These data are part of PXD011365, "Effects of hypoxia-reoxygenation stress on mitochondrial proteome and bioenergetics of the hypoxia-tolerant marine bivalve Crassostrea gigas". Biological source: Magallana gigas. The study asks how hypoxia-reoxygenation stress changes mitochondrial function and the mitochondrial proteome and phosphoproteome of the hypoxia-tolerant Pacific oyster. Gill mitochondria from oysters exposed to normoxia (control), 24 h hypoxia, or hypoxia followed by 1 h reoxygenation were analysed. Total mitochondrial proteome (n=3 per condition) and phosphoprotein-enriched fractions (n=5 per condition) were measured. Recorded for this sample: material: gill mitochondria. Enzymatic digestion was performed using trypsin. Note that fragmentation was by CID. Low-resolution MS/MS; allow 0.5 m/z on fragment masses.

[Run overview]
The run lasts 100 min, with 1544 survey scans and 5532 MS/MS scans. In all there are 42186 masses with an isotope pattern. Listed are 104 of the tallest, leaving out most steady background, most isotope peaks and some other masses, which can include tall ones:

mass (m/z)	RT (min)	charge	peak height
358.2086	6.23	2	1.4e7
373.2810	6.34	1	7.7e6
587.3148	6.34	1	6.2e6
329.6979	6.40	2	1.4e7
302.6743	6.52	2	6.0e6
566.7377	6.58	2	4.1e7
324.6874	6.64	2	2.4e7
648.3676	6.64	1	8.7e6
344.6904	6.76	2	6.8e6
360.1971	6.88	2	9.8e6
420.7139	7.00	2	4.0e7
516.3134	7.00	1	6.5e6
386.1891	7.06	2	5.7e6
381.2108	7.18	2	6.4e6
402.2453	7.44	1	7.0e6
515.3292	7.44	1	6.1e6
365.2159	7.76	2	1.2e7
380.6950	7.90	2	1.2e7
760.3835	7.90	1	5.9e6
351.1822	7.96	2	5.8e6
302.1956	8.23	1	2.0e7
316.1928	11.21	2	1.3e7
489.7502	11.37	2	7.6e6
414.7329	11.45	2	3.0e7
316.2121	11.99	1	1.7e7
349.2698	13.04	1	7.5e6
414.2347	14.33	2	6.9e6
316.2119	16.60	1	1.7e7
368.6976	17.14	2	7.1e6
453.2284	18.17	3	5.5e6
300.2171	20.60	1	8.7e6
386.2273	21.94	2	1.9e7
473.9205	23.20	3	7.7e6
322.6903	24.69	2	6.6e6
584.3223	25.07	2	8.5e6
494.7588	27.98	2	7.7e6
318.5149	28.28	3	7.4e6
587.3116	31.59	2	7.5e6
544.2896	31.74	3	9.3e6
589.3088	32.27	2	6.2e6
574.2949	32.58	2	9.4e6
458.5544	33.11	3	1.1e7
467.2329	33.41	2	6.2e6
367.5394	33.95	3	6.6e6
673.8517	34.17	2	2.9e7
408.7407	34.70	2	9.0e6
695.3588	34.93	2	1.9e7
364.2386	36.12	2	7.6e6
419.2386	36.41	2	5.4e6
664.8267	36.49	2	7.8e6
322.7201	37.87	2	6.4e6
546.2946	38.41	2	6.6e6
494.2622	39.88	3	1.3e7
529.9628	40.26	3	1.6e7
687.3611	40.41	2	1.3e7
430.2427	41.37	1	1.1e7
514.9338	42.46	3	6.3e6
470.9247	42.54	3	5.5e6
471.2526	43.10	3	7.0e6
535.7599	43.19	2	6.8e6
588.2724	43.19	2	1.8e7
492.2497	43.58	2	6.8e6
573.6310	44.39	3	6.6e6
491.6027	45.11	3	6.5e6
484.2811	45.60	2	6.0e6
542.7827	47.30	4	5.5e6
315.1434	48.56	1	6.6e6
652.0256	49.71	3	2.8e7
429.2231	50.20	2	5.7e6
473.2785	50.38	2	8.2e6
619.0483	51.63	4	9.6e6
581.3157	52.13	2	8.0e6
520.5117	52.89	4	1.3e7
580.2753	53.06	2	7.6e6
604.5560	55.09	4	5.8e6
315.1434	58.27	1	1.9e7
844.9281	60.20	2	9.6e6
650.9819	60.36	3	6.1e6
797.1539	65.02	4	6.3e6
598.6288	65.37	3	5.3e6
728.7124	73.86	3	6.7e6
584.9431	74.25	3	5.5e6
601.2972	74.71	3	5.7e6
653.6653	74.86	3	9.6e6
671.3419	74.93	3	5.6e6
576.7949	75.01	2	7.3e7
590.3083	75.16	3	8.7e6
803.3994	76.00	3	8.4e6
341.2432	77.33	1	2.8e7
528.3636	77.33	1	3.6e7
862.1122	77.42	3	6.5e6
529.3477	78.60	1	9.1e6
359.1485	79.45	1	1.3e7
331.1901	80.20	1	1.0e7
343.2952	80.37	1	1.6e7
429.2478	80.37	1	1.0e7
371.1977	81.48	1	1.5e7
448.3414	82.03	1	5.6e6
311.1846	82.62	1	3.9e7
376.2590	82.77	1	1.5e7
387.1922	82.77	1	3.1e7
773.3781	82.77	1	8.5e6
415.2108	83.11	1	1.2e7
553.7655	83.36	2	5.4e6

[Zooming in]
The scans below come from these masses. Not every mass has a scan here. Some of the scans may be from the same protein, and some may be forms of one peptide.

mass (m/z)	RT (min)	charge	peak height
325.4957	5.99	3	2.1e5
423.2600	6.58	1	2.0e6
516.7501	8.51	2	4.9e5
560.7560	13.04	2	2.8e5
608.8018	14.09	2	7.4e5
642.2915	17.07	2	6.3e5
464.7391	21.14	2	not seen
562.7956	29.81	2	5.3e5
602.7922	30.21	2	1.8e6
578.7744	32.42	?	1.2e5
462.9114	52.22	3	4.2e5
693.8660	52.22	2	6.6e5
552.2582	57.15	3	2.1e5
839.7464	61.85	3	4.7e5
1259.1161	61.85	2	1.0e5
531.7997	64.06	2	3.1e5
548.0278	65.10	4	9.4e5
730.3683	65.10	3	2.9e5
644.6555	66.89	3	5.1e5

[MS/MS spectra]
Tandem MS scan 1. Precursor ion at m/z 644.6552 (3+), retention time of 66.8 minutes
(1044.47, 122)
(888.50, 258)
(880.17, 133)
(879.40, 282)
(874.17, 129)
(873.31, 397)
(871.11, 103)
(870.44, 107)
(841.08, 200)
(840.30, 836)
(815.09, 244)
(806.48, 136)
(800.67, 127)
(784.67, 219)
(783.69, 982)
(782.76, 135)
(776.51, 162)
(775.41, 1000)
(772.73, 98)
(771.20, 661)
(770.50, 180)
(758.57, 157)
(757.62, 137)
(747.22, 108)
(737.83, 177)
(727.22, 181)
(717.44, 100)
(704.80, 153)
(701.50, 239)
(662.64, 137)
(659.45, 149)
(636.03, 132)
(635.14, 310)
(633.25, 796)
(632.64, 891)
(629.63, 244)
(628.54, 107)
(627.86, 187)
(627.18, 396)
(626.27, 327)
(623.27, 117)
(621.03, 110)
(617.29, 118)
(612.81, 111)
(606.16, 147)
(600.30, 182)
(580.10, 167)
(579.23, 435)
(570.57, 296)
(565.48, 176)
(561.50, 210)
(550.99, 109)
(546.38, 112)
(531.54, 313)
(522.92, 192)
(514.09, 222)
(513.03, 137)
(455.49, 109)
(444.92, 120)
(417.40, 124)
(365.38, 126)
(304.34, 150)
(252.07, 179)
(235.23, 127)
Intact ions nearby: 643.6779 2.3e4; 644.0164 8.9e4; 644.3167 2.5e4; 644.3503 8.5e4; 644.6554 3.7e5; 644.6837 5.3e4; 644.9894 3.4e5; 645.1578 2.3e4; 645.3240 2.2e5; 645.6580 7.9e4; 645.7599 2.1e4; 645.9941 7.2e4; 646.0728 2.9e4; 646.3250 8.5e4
Suggested sequence: QKLESTLDELEDNLER [99%]
Ions assigned: [(304.34, "y2"), (417.40, "y3"), (531.54, "y4"), (775.41, "y6"), (888.50, "y7"), (444.92, "y7++"), (623.27, "y10++"), (717.44, "y12++"), (800.67, "b7"), (1044.47, "b9"), (522.92, "b9++"), (579.23, "b10++"), (701.50, "b12++"), (758.57, "b13++"), (815.09, "b14++"), (879.40, "b15++"), (635.14, "b11-H2O++"), (870.44, "y7-H2O or b15-H2O++"), (776.51, "y6 isotope")]

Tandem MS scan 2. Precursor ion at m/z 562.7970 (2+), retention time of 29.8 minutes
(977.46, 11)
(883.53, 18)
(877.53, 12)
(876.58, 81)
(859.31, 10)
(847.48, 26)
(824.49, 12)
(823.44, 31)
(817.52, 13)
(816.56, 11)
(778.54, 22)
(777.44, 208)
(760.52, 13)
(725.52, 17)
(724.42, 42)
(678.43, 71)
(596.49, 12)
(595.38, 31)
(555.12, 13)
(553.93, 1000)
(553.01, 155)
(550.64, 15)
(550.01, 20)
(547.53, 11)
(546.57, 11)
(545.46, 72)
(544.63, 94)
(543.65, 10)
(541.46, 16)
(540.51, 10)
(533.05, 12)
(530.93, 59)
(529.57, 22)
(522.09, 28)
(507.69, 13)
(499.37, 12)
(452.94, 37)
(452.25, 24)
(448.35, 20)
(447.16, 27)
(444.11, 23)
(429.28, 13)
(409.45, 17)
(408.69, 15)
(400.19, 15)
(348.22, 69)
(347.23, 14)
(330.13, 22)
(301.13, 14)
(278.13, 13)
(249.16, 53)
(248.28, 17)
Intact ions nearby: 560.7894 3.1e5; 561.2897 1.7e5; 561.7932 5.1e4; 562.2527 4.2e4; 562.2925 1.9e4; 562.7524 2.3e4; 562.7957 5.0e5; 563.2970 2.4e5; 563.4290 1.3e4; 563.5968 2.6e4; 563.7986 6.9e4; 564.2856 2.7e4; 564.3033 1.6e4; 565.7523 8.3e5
Suggested sequence: M[+15.9949]TVVDTTITK [99%]
Ions assigned: [(678.43, "y6"), (777.44, "y7"), (876.58, "y8"), (249.16, "b2"), (348.22, "b3"), (447.16, "b4"), (330.13, "b3-H2O"), (553.93, "precursor-H2O++"), (778.54, "y7 isotope")]

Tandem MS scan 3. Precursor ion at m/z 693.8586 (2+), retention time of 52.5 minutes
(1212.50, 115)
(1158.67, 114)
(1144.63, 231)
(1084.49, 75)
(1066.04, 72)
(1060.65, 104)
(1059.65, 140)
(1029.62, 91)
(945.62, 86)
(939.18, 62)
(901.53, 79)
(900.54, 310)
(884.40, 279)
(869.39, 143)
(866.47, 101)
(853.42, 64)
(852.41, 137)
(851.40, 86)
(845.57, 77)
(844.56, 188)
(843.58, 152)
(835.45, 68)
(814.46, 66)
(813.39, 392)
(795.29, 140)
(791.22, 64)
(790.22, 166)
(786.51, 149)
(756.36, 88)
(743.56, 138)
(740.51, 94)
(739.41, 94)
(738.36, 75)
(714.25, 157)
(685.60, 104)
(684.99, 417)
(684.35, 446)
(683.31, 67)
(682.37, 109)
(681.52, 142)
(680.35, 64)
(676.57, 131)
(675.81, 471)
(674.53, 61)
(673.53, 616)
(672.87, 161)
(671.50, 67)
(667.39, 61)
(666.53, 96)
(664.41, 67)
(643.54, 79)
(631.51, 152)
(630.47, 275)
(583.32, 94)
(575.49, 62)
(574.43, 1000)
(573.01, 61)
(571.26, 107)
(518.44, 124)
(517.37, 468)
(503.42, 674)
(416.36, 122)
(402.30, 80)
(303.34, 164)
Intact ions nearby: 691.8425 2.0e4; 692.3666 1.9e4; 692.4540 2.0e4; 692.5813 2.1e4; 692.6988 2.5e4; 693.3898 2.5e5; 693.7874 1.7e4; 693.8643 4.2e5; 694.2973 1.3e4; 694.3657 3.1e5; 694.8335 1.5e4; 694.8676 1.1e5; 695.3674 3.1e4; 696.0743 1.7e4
Suggested sequence: LEDEGGLVASLQR [90%]
Ions assigned: [(303.34, "y2"), (416.36, "y3"), (503.42, "y4"), (574.43, "y5"), (673.53, "y6"), (786.51, "y7"), (843.58, "y8"), (900.54, "y9"), (1029.62, "y10"), (1144.63, "y11"), (573.01, "y11++"), (714.25, "b7"), (813.39, "b8"), (884.40, "b9"), (1084.49, "b11"), (1212.50, "b12"), (583.32, "b6-H2O"), (795.29, "b8-H2O"), (866.47, "b9-H2O"), (684.99, "precursor-H2O++"), (575.49, "y5 isotope"), (674.53, "y6 isotope"), (814.46, "b8 isotope"), (901.53, "y9 isotope")]

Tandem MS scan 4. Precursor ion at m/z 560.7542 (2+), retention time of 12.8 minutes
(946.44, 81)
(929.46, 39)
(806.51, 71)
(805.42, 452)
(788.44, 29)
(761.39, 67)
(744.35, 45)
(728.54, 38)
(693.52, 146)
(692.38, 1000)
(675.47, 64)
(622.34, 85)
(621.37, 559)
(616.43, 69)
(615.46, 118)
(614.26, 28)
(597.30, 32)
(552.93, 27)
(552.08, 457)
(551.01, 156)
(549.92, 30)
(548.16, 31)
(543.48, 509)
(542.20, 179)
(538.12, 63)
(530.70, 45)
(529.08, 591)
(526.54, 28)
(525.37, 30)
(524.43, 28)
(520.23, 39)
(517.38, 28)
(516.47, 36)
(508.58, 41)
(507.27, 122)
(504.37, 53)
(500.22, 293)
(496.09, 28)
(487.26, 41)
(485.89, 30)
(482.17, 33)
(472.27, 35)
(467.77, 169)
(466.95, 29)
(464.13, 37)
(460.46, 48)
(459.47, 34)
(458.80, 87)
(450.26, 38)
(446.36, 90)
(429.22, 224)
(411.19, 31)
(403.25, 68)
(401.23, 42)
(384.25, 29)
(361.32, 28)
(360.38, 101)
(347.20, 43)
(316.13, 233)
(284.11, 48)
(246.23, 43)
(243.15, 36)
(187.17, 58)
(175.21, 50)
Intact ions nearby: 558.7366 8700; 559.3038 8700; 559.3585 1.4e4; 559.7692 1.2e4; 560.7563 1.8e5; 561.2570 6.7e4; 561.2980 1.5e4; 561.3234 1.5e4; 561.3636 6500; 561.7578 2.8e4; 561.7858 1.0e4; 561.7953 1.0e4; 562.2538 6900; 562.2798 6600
Suggested sequence: DAEIANM[+15.9949]NAR [99%]
Ions assigned: [(175.21, "y1"), (246.23, "y2"), (360.38, "y3"), (507.27, "y4"), (621.37, "y5"), (692.38, "y6"), (805.42, "y7"), (403.25, "y7++"), (467.77, "y8++"), (187.17, "b2"), (316.13, "b3"), (429.22, "b4"), (500.22, "b5"), (614.26, "b6"), (761.39, "b7"), (946.44, "b9"), (788.44, "y7-NH3"), (458.80, "y8-H2O++"), (411.19, "b4-H2O"), (482.17, "b5-H2O"), (597.30, "b6-NH3"), (744.35, "b7-NH3"), (929.46, "b9-NH3"), (401.23, "a4"), (472.27, "a5"), (552.08, "precursor-H2O++"), (361.32, "y3 isotope"), (622.34, "y5 isotope"), (693.52, "y6 isotope"), (806.51, "y7 isotope")]

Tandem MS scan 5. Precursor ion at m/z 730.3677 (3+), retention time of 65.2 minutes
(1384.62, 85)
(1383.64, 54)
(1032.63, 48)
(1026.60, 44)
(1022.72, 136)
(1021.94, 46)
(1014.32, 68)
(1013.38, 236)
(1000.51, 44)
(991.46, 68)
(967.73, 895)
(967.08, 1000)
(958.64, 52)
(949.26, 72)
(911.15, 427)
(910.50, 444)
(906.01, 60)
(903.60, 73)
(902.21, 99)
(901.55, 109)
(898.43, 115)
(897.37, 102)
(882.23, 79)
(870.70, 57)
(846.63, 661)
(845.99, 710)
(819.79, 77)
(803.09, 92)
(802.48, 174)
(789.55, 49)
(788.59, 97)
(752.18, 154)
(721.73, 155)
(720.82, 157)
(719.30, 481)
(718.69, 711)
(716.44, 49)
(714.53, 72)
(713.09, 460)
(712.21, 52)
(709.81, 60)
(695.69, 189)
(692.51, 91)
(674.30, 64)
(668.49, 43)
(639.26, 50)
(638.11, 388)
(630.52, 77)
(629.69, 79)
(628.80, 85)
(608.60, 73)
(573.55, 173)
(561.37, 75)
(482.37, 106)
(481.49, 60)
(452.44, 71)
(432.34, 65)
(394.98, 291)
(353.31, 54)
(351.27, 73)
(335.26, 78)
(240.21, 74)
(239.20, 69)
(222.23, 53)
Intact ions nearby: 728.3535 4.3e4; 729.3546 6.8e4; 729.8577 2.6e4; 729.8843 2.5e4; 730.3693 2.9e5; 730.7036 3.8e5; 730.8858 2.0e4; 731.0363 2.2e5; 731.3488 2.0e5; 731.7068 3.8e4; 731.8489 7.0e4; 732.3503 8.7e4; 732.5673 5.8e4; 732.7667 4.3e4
Compared with scan 1, this peptide measures about 257.14 Da heavier. Shifted by that mass, divided by the ion's charge: that scan's y2 to 561.37 (y4 here), y3 to 674.30 (y5 here), y4 to 788.59 (y6 here), y6 to 1032.63 (y8 here), y7++ to 573.55 (y9++ here).
Suggested sequence: QKLESTLDELEDNLEREK [99%]
Ions assigned: [(432.34, "y3"), (561.37, "y4"), (674.30, "y5"), (788.59, "y6"), (394.98, "y6++"), (903.60, "y7"), (452.44, "y7++"), (1032.63, "y8"), (573.55, "y9++"), (638.11, "y10++"), (695.69, "y11++"), (752.18, "y12++"), (802.48, "y13++"), (845.99, "y14++"), (910.50, "y15++"), (967.08, "y16++"), (628.80, "y10-H2O++"), (901.55, "y15-H2O++"), (239.20, "b2-H2O"), (240.21, "b2-NH3"), (353.31, "b3-NH3"), (482.37, "b4-NH3"), (897.37, "b8-H2O"), (898.43, "b8-NH3"), (1026.60, "b9-H2O"), (1383.64, "b12-H2O"), (1384.62, "b12-NH3"), (692.51, "b12-H2O++"), (1013.38, "b17-H2O++ or b17-NH3++"), (789.55, "y6 isotope")]

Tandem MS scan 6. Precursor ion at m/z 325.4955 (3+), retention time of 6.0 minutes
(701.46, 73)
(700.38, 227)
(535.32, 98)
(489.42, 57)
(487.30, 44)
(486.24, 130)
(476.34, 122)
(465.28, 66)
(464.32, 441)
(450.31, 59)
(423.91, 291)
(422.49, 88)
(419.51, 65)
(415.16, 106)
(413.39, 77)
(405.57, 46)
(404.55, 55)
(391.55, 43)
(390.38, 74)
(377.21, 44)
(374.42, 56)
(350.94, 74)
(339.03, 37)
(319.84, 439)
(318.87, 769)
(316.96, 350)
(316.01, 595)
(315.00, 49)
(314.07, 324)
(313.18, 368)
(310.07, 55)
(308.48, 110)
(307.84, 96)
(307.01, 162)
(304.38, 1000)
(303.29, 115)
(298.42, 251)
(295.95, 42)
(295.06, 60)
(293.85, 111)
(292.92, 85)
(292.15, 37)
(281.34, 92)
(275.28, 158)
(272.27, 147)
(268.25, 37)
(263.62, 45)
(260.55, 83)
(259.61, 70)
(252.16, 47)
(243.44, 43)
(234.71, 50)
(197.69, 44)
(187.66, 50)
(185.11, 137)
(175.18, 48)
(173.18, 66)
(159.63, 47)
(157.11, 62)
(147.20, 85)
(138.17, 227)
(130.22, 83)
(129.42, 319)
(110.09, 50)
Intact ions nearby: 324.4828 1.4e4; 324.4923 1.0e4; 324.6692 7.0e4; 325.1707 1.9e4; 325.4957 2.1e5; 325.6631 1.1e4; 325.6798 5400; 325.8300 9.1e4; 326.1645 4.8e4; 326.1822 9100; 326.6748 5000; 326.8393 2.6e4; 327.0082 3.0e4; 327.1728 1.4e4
Suggested sequence: HNSM[+15.9949]VDKK [75%]
Ions assigned: [(147.20, "y1"), (275.28, "y2"), (138.17, "y2++"), (390.38, "y3"), (489.42, "y4"), (318.87, "y5++"), (419.51, "y7++"), (252.16, "b2"), (486.24, "b4"), (700.38, "b6"), (350.94, "b6++"), (415.16, "b7++"), (487.30, "b4 isotope"), (701.46, "b6 isotope")]

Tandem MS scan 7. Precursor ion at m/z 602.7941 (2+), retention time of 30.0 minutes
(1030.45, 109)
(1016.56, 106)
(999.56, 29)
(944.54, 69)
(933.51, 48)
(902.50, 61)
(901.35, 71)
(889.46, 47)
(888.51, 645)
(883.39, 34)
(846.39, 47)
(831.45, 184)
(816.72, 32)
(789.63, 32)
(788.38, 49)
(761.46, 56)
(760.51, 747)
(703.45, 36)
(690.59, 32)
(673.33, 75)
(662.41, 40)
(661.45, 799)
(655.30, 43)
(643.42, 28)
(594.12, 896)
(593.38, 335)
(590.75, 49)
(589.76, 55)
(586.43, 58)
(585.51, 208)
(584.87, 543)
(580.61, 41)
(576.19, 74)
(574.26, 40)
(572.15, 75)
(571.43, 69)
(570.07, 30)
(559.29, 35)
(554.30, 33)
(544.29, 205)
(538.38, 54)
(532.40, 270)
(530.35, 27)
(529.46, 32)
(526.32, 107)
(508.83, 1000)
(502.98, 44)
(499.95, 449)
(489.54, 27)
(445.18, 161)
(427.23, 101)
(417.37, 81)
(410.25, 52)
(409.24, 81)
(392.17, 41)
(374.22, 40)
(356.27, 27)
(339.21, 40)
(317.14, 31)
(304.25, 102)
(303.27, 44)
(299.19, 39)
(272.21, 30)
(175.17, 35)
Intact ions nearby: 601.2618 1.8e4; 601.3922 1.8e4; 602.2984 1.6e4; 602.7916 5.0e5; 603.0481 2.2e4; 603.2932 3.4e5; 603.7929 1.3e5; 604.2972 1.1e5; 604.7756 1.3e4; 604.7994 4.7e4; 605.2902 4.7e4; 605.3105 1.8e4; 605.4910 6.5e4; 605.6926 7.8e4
Suggested sequence: STQGAVEDLER [99%]
Ions assigned: [(175.17, "y1"), (304.25, "y2"), (417.37, "y3"), (532.40, "y4"), (661.45, "y5"), (760.51, "y6"), (831.45, "y7"), (888.51, "y8"), (1016.56, "y9"), (508.83, "y9++"), (317.14, "b3"), (374.22, "b4"), (445.18, "b5"), (544.29, "b6"), (673.33, "b7"), (788.38, "b8"), (901.35, "b9"), (1030.45, "b10"), (643.42, "y5-H2O"), (999.56, "y9-NH3"), (499.95, "y9-H2O++"), (299.19, "b3-H2O"), (356.27, "b4-H2O"), (427.23, "b5-H2O"), (526.32, "b6-H2O"), (655.30, "b7-H2O"), (883.39, "b9-H2O"), (594.12, "precursor-H2O++"), (662.41, "y5 isotope"), (761.46, "y6 isotope"), (889.46, "y8 isotope")]

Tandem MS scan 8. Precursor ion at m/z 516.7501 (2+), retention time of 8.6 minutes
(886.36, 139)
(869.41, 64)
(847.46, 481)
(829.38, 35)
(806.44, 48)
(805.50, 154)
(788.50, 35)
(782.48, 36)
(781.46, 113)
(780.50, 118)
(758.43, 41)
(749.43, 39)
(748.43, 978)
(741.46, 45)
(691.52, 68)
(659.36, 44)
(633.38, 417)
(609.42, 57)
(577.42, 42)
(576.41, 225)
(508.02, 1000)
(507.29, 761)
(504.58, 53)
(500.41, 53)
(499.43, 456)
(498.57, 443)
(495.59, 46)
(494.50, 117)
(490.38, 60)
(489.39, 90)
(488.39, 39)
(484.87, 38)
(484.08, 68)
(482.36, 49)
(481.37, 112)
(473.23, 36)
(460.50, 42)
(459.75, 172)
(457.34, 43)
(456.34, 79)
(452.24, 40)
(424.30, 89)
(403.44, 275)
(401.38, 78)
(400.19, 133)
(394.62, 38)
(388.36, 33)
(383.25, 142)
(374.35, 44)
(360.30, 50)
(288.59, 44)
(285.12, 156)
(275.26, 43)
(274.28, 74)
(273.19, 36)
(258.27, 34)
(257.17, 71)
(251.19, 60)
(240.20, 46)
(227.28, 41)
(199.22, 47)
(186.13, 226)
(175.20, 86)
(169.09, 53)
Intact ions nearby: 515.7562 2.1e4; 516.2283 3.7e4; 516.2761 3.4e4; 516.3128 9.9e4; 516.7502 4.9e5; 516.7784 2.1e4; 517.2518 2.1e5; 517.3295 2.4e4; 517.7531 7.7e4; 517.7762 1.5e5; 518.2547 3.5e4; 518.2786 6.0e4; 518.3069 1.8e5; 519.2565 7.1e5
Suggested sequence: ANVDGSDVQK [99%]
Ions assigned: [(275.26, "y2"), (374.35, "y3"), (489.39, "y4"), (576.41, "y5"), (633.38, "y6"), (748.43, "y7"), (847.46, "y8"), (424.30, "y8++"), (481.37, "y9++"), (186.13, "b2"), (285.12, "b3"), (400.19, "b4"), (659.36, "b7"), (758.43, "b8"), (886.36, "b9"), (829.38, "y8-H2O"), (169.09, "b2-NH3"), (383.25, "b4-NH3"), (869.41, "b9-NH3"), (508.02, "precursor-H2O++"), (577.42, "y5 isotope"), (749.43, "y7 isotope")]

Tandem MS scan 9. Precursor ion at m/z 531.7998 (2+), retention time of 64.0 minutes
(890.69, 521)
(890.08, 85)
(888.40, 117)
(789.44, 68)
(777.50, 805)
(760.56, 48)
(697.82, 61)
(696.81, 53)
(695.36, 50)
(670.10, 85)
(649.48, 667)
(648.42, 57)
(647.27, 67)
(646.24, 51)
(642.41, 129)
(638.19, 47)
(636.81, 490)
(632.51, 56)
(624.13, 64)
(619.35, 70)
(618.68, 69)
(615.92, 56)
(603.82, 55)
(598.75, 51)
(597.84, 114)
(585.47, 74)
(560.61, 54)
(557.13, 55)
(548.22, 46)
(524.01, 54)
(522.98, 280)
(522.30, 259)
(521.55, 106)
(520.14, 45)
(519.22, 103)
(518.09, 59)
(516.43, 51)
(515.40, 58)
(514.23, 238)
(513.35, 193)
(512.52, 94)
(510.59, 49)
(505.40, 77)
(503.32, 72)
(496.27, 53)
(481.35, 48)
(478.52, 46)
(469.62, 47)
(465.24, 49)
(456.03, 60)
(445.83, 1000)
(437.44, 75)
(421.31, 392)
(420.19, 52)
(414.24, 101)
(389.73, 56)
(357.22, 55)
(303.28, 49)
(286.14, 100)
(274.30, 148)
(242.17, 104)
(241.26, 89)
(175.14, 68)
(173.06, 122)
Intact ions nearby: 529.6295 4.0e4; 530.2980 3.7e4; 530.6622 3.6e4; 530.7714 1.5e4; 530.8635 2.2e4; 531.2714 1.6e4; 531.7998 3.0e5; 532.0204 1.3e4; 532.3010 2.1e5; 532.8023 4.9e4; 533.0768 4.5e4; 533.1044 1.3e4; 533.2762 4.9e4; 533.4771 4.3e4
Suggested sequence: TALQDLFVR [99%]
Ions assigned: [(175.14, "y1"), (274.30, "y2"), (421.31, "y3"), (649.48, "y5"), (777.50, "y6"), (890.69, "y7"), (445.83, "y7++"), (173.06, "b2"), (286.14, "b3"), (414.24, "b4"), (642.41, "b6"), (789.44, "b7"), (888.40, "b8"), (522.98, "precursor-H2O++")]

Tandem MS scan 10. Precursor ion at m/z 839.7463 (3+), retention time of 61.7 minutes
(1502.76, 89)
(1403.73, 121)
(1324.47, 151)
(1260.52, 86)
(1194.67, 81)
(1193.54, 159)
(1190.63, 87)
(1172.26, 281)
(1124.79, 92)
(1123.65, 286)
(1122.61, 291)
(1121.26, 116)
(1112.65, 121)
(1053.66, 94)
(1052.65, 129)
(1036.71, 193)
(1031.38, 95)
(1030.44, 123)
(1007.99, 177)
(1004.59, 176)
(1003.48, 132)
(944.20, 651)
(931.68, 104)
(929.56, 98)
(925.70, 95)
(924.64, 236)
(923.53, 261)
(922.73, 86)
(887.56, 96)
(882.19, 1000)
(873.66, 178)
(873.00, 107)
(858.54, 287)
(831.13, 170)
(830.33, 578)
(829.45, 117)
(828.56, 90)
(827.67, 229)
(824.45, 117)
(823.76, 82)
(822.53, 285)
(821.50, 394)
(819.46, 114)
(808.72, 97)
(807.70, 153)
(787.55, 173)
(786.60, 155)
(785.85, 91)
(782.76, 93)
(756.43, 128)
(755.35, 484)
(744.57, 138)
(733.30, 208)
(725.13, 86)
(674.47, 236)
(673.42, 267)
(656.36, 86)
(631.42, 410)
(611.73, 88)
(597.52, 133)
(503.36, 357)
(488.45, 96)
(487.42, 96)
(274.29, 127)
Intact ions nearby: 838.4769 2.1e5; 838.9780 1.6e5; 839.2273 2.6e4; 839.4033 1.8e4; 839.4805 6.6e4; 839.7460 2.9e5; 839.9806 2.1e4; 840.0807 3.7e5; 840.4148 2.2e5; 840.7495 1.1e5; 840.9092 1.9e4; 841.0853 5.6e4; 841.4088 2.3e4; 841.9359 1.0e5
Suggested sequence: LYYTDVSPTGGGIYTANLQGGDVR [90%]
Ions assigned: [(274.29, "y2"), (503.36, "y5"), (631.42, "y6"), (858.54, "y8"), (929.56, "y9"), (882.19, "y18++"), (931.68, "y19++"), (1121.26, "y22++"), (656.36, "b5"), (755.35, "b6"), (830.33, "b16++"), (887.56, "b17++"), (944.20, "b18++"), (1007.99, "b19++"), (1036.71, "b20++"), (1122.61, "b22++"), (1172.26, "b23++"), (1403.73, "y14-NH3"), (922.73, "y19-H2O++"), (824.45, "b7-H2O"), (821.50, "b16-H2O++"), (597.52, "y11++ or b12-H2O++"), (744.57, "y7 or b14++"), (756.43, "b6 isotope")]

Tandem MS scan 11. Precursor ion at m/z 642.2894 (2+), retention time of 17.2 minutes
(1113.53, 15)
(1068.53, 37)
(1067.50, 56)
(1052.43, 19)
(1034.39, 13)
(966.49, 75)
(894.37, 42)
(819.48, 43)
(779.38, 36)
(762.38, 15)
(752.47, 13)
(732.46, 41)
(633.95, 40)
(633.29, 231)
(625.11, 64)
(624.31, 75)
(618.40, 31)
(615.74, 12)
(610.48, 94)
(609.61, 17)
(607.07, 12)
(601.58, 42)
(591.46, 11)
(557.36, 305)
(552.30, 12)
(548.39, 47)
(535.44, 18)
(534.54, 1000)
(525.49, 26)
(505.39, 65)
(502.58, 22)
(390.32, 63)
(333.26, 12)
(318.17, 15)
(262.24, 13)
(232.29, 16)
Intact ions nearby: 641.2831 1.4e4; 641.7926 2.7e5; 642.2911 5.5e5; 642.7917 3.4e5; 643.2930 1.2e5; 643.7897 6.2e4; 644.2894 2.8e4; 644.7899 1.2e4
Suggested sequence: AVM[+15.9949]M[+15.9949]SNLDGTGR [99%]
Ions assigned: [(333.26, "y3"), (390.32, "y4"), (505.39, "y5"), (618.40, "y6"), (732.46, "y7"), (819.48, "y8"), (966.49, "y9"), (557.36, "y10++"), (552.30, "b5"), (779.38, "b7"), (894.37, "b8"), (548.39, "y10-H2O++"), (762.38, "b7-NH3"), (633.29, "precursor-H2O++")]

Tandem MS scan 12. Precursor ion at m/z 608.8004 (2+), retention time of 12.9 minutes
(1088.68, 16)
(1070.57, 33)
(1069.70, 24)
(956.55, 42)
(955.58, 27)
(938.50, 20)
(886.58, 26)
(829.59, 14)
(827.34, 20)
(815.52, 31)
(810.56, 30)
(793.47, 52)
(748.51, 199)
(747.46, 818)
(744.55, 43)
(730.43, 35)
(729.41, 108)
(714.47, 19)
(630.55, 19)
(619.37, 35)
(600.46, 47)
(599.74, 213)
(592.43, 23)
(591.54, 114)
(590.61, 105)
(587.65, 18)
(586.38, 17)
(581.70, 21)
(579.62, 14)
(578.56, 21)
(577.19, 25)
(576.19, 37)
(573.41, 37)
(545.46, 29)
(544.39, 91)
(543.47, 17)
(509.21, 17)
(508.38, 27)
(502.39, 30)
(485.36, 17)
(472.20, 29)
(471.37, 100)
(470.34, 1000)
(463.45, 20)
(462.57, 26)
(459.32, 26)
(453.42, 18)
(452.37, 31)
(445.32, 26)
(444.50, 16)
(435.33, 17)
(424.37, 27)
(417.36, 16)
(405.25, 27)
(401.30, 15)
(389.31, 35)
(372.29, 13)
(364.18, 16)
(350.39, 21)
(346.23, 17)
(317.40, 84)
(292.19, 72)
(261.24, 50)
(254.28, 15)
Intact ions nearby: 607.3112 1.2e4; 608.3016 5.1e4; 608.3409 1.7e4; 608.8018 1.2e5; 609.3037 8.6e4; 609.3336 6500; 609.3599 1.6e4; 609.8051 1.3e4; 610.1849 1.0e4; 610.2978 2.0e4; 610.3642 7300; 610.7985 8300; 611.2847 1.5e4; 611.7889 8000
Suggested sequence: AEEAANQLQNK as its M+1 isotope [90%]
Ions assigned: [(261.24, "y2"), (389.31, "y3"), (502.39, "y4"), (744.55, "y6"), (815.52, "y7"), (886.58, "y8"), (508.38, "y9++"), (827.34, "b8"), (955.58, "b9"), (1069.70, "b10")]

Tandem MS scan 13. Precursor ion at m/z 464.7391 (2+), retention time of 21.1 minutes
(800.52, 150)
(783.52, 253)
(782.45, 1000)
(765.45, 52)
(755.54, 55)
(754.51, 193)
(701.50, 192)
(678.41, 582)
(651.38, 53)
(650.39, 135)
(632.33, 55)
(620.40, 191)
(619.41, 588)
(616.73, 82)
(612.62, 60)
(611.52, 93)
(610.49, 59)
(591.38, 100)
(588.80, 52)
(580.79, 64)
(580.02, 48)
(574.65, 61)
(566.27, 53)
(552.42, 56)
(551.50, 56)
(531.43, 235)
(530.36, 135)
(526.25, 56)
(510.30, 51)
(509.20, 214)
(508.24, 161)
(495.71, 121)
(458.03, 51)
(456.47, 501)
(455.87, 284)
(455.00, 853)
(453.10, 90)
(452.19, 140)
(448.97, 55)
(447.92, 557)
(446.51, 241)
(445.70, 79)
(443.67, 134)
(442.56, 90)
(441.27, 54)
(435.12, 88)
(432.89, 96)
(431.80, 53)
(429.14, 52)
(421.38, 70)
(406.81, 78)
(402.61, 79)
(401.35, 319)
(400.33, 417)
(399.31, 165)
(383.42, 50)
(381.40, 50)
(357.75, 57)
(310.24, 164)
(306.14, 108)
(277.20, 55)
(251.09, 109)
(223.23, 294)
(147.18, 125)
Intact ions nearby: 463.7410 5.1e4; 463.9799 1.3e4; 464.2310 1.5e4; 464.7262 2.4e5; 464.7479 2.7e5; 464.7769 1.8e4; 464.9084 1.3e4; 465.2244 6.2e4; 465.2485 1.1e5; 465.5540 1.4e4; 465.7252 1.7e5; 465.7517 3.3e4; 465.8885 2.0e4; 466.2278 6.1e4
Suggested sequence: not identified

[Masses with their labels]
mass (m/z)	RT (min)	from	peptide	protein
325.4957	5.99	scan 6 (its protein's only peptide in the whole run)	HNSM[+15.9949]VDKK (uncertain)	Rho guanine nucleotide exchange factor 12 (A0A8W8LA03), if the peptide is right (rests on one peptide)
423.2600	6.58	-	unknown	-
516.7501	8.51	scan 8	ANVDGSDVQK	a variant or close relative of G patch domain-containing protein 1 (A0A8W8JXI4)
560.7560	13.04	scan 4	DAEIANM[+15.9949]NAR	Myosin heavy chain, striated muscle (K1QRU8)
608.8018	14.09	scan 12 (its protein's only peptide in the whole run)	AEEAANQLQNK as its M+1 isotope	Laminin subunit beta-1 (A0A8W8MMB2) (rests on one peptide)
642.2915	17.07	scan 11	AVM[+15.9949]M[+15.9949]SNLDGTGR	G patch domain-containing protein 1 (A0A8W8JXI4)
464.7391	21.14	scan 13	unknown	-
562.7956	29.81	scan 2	M[+15.9949]TVVDTTITK	G patch domain-containing protein 1 (A0A8W8JXI4)
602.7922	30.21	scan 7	STQGAVEDLER	Myosin heavy chain, striated muscle (K1QRU8)
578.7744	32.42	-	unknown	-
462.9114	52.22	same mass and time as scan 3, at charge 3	LEDEGGLVASLQR	Myosin heavy chain, striated muscle (K1QRU8)
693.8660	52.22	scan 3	LEDEGGLVASLQR	Myosin heavy chain, striated muscle (K1QRU8)
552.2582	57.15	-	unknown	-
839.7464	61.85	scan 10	LYYTDVSPTGGGIYTANLQGGDVR	G patch domain-containing protein 1 (A0A8W8JXI4)
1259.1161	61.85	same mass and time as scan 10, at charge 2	LYYTDVSPTGGGIYTANLQGGDVR	G patch domain-containing protein 1 (A0A8W8JXI4)
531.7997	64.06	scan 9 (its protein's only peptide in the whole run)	TALQDLFVR	Laminin subunit beta-1 (A0A8W8MMB2) (rests on one peptide)
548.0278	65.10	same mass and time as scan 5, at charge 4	QKLESTLDELEDNLEREK	Myosin heavy chain, striated muscle (K1QRU8)
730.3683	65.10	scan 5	QKLESTLDELEDNLEREK	Myosin heavy chain, striated muscle (K1QRU8)
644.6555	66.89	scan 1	QKLESTLDELEDNLER	Myosin heavy chain, striated muscle (K1QRU8)

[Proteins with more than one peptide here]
- Scans 1, 3, 4, 5 and 7: 5 peptides of Myosin heavy chain, striated muscle (CGI_10025109, K1QRU8, Magallana gigas). These scans cover residues 1100-1117, 1136-1146 and 1159-1181 of its 1206 residues.
- Scans 2, 8, 10 and 11: 4 peptides of G patch domain-containing protein 1 (A0A8W8JXI4, Magallana gigas) or of its close relatives.
- Scans 9 and 12: 2 peptides of Laminin subunit beta-1 (A0A8W8MMB2, Magallana gigas). These scans cover residues 1473-1481 and 1661-1671 of its 1761 residues.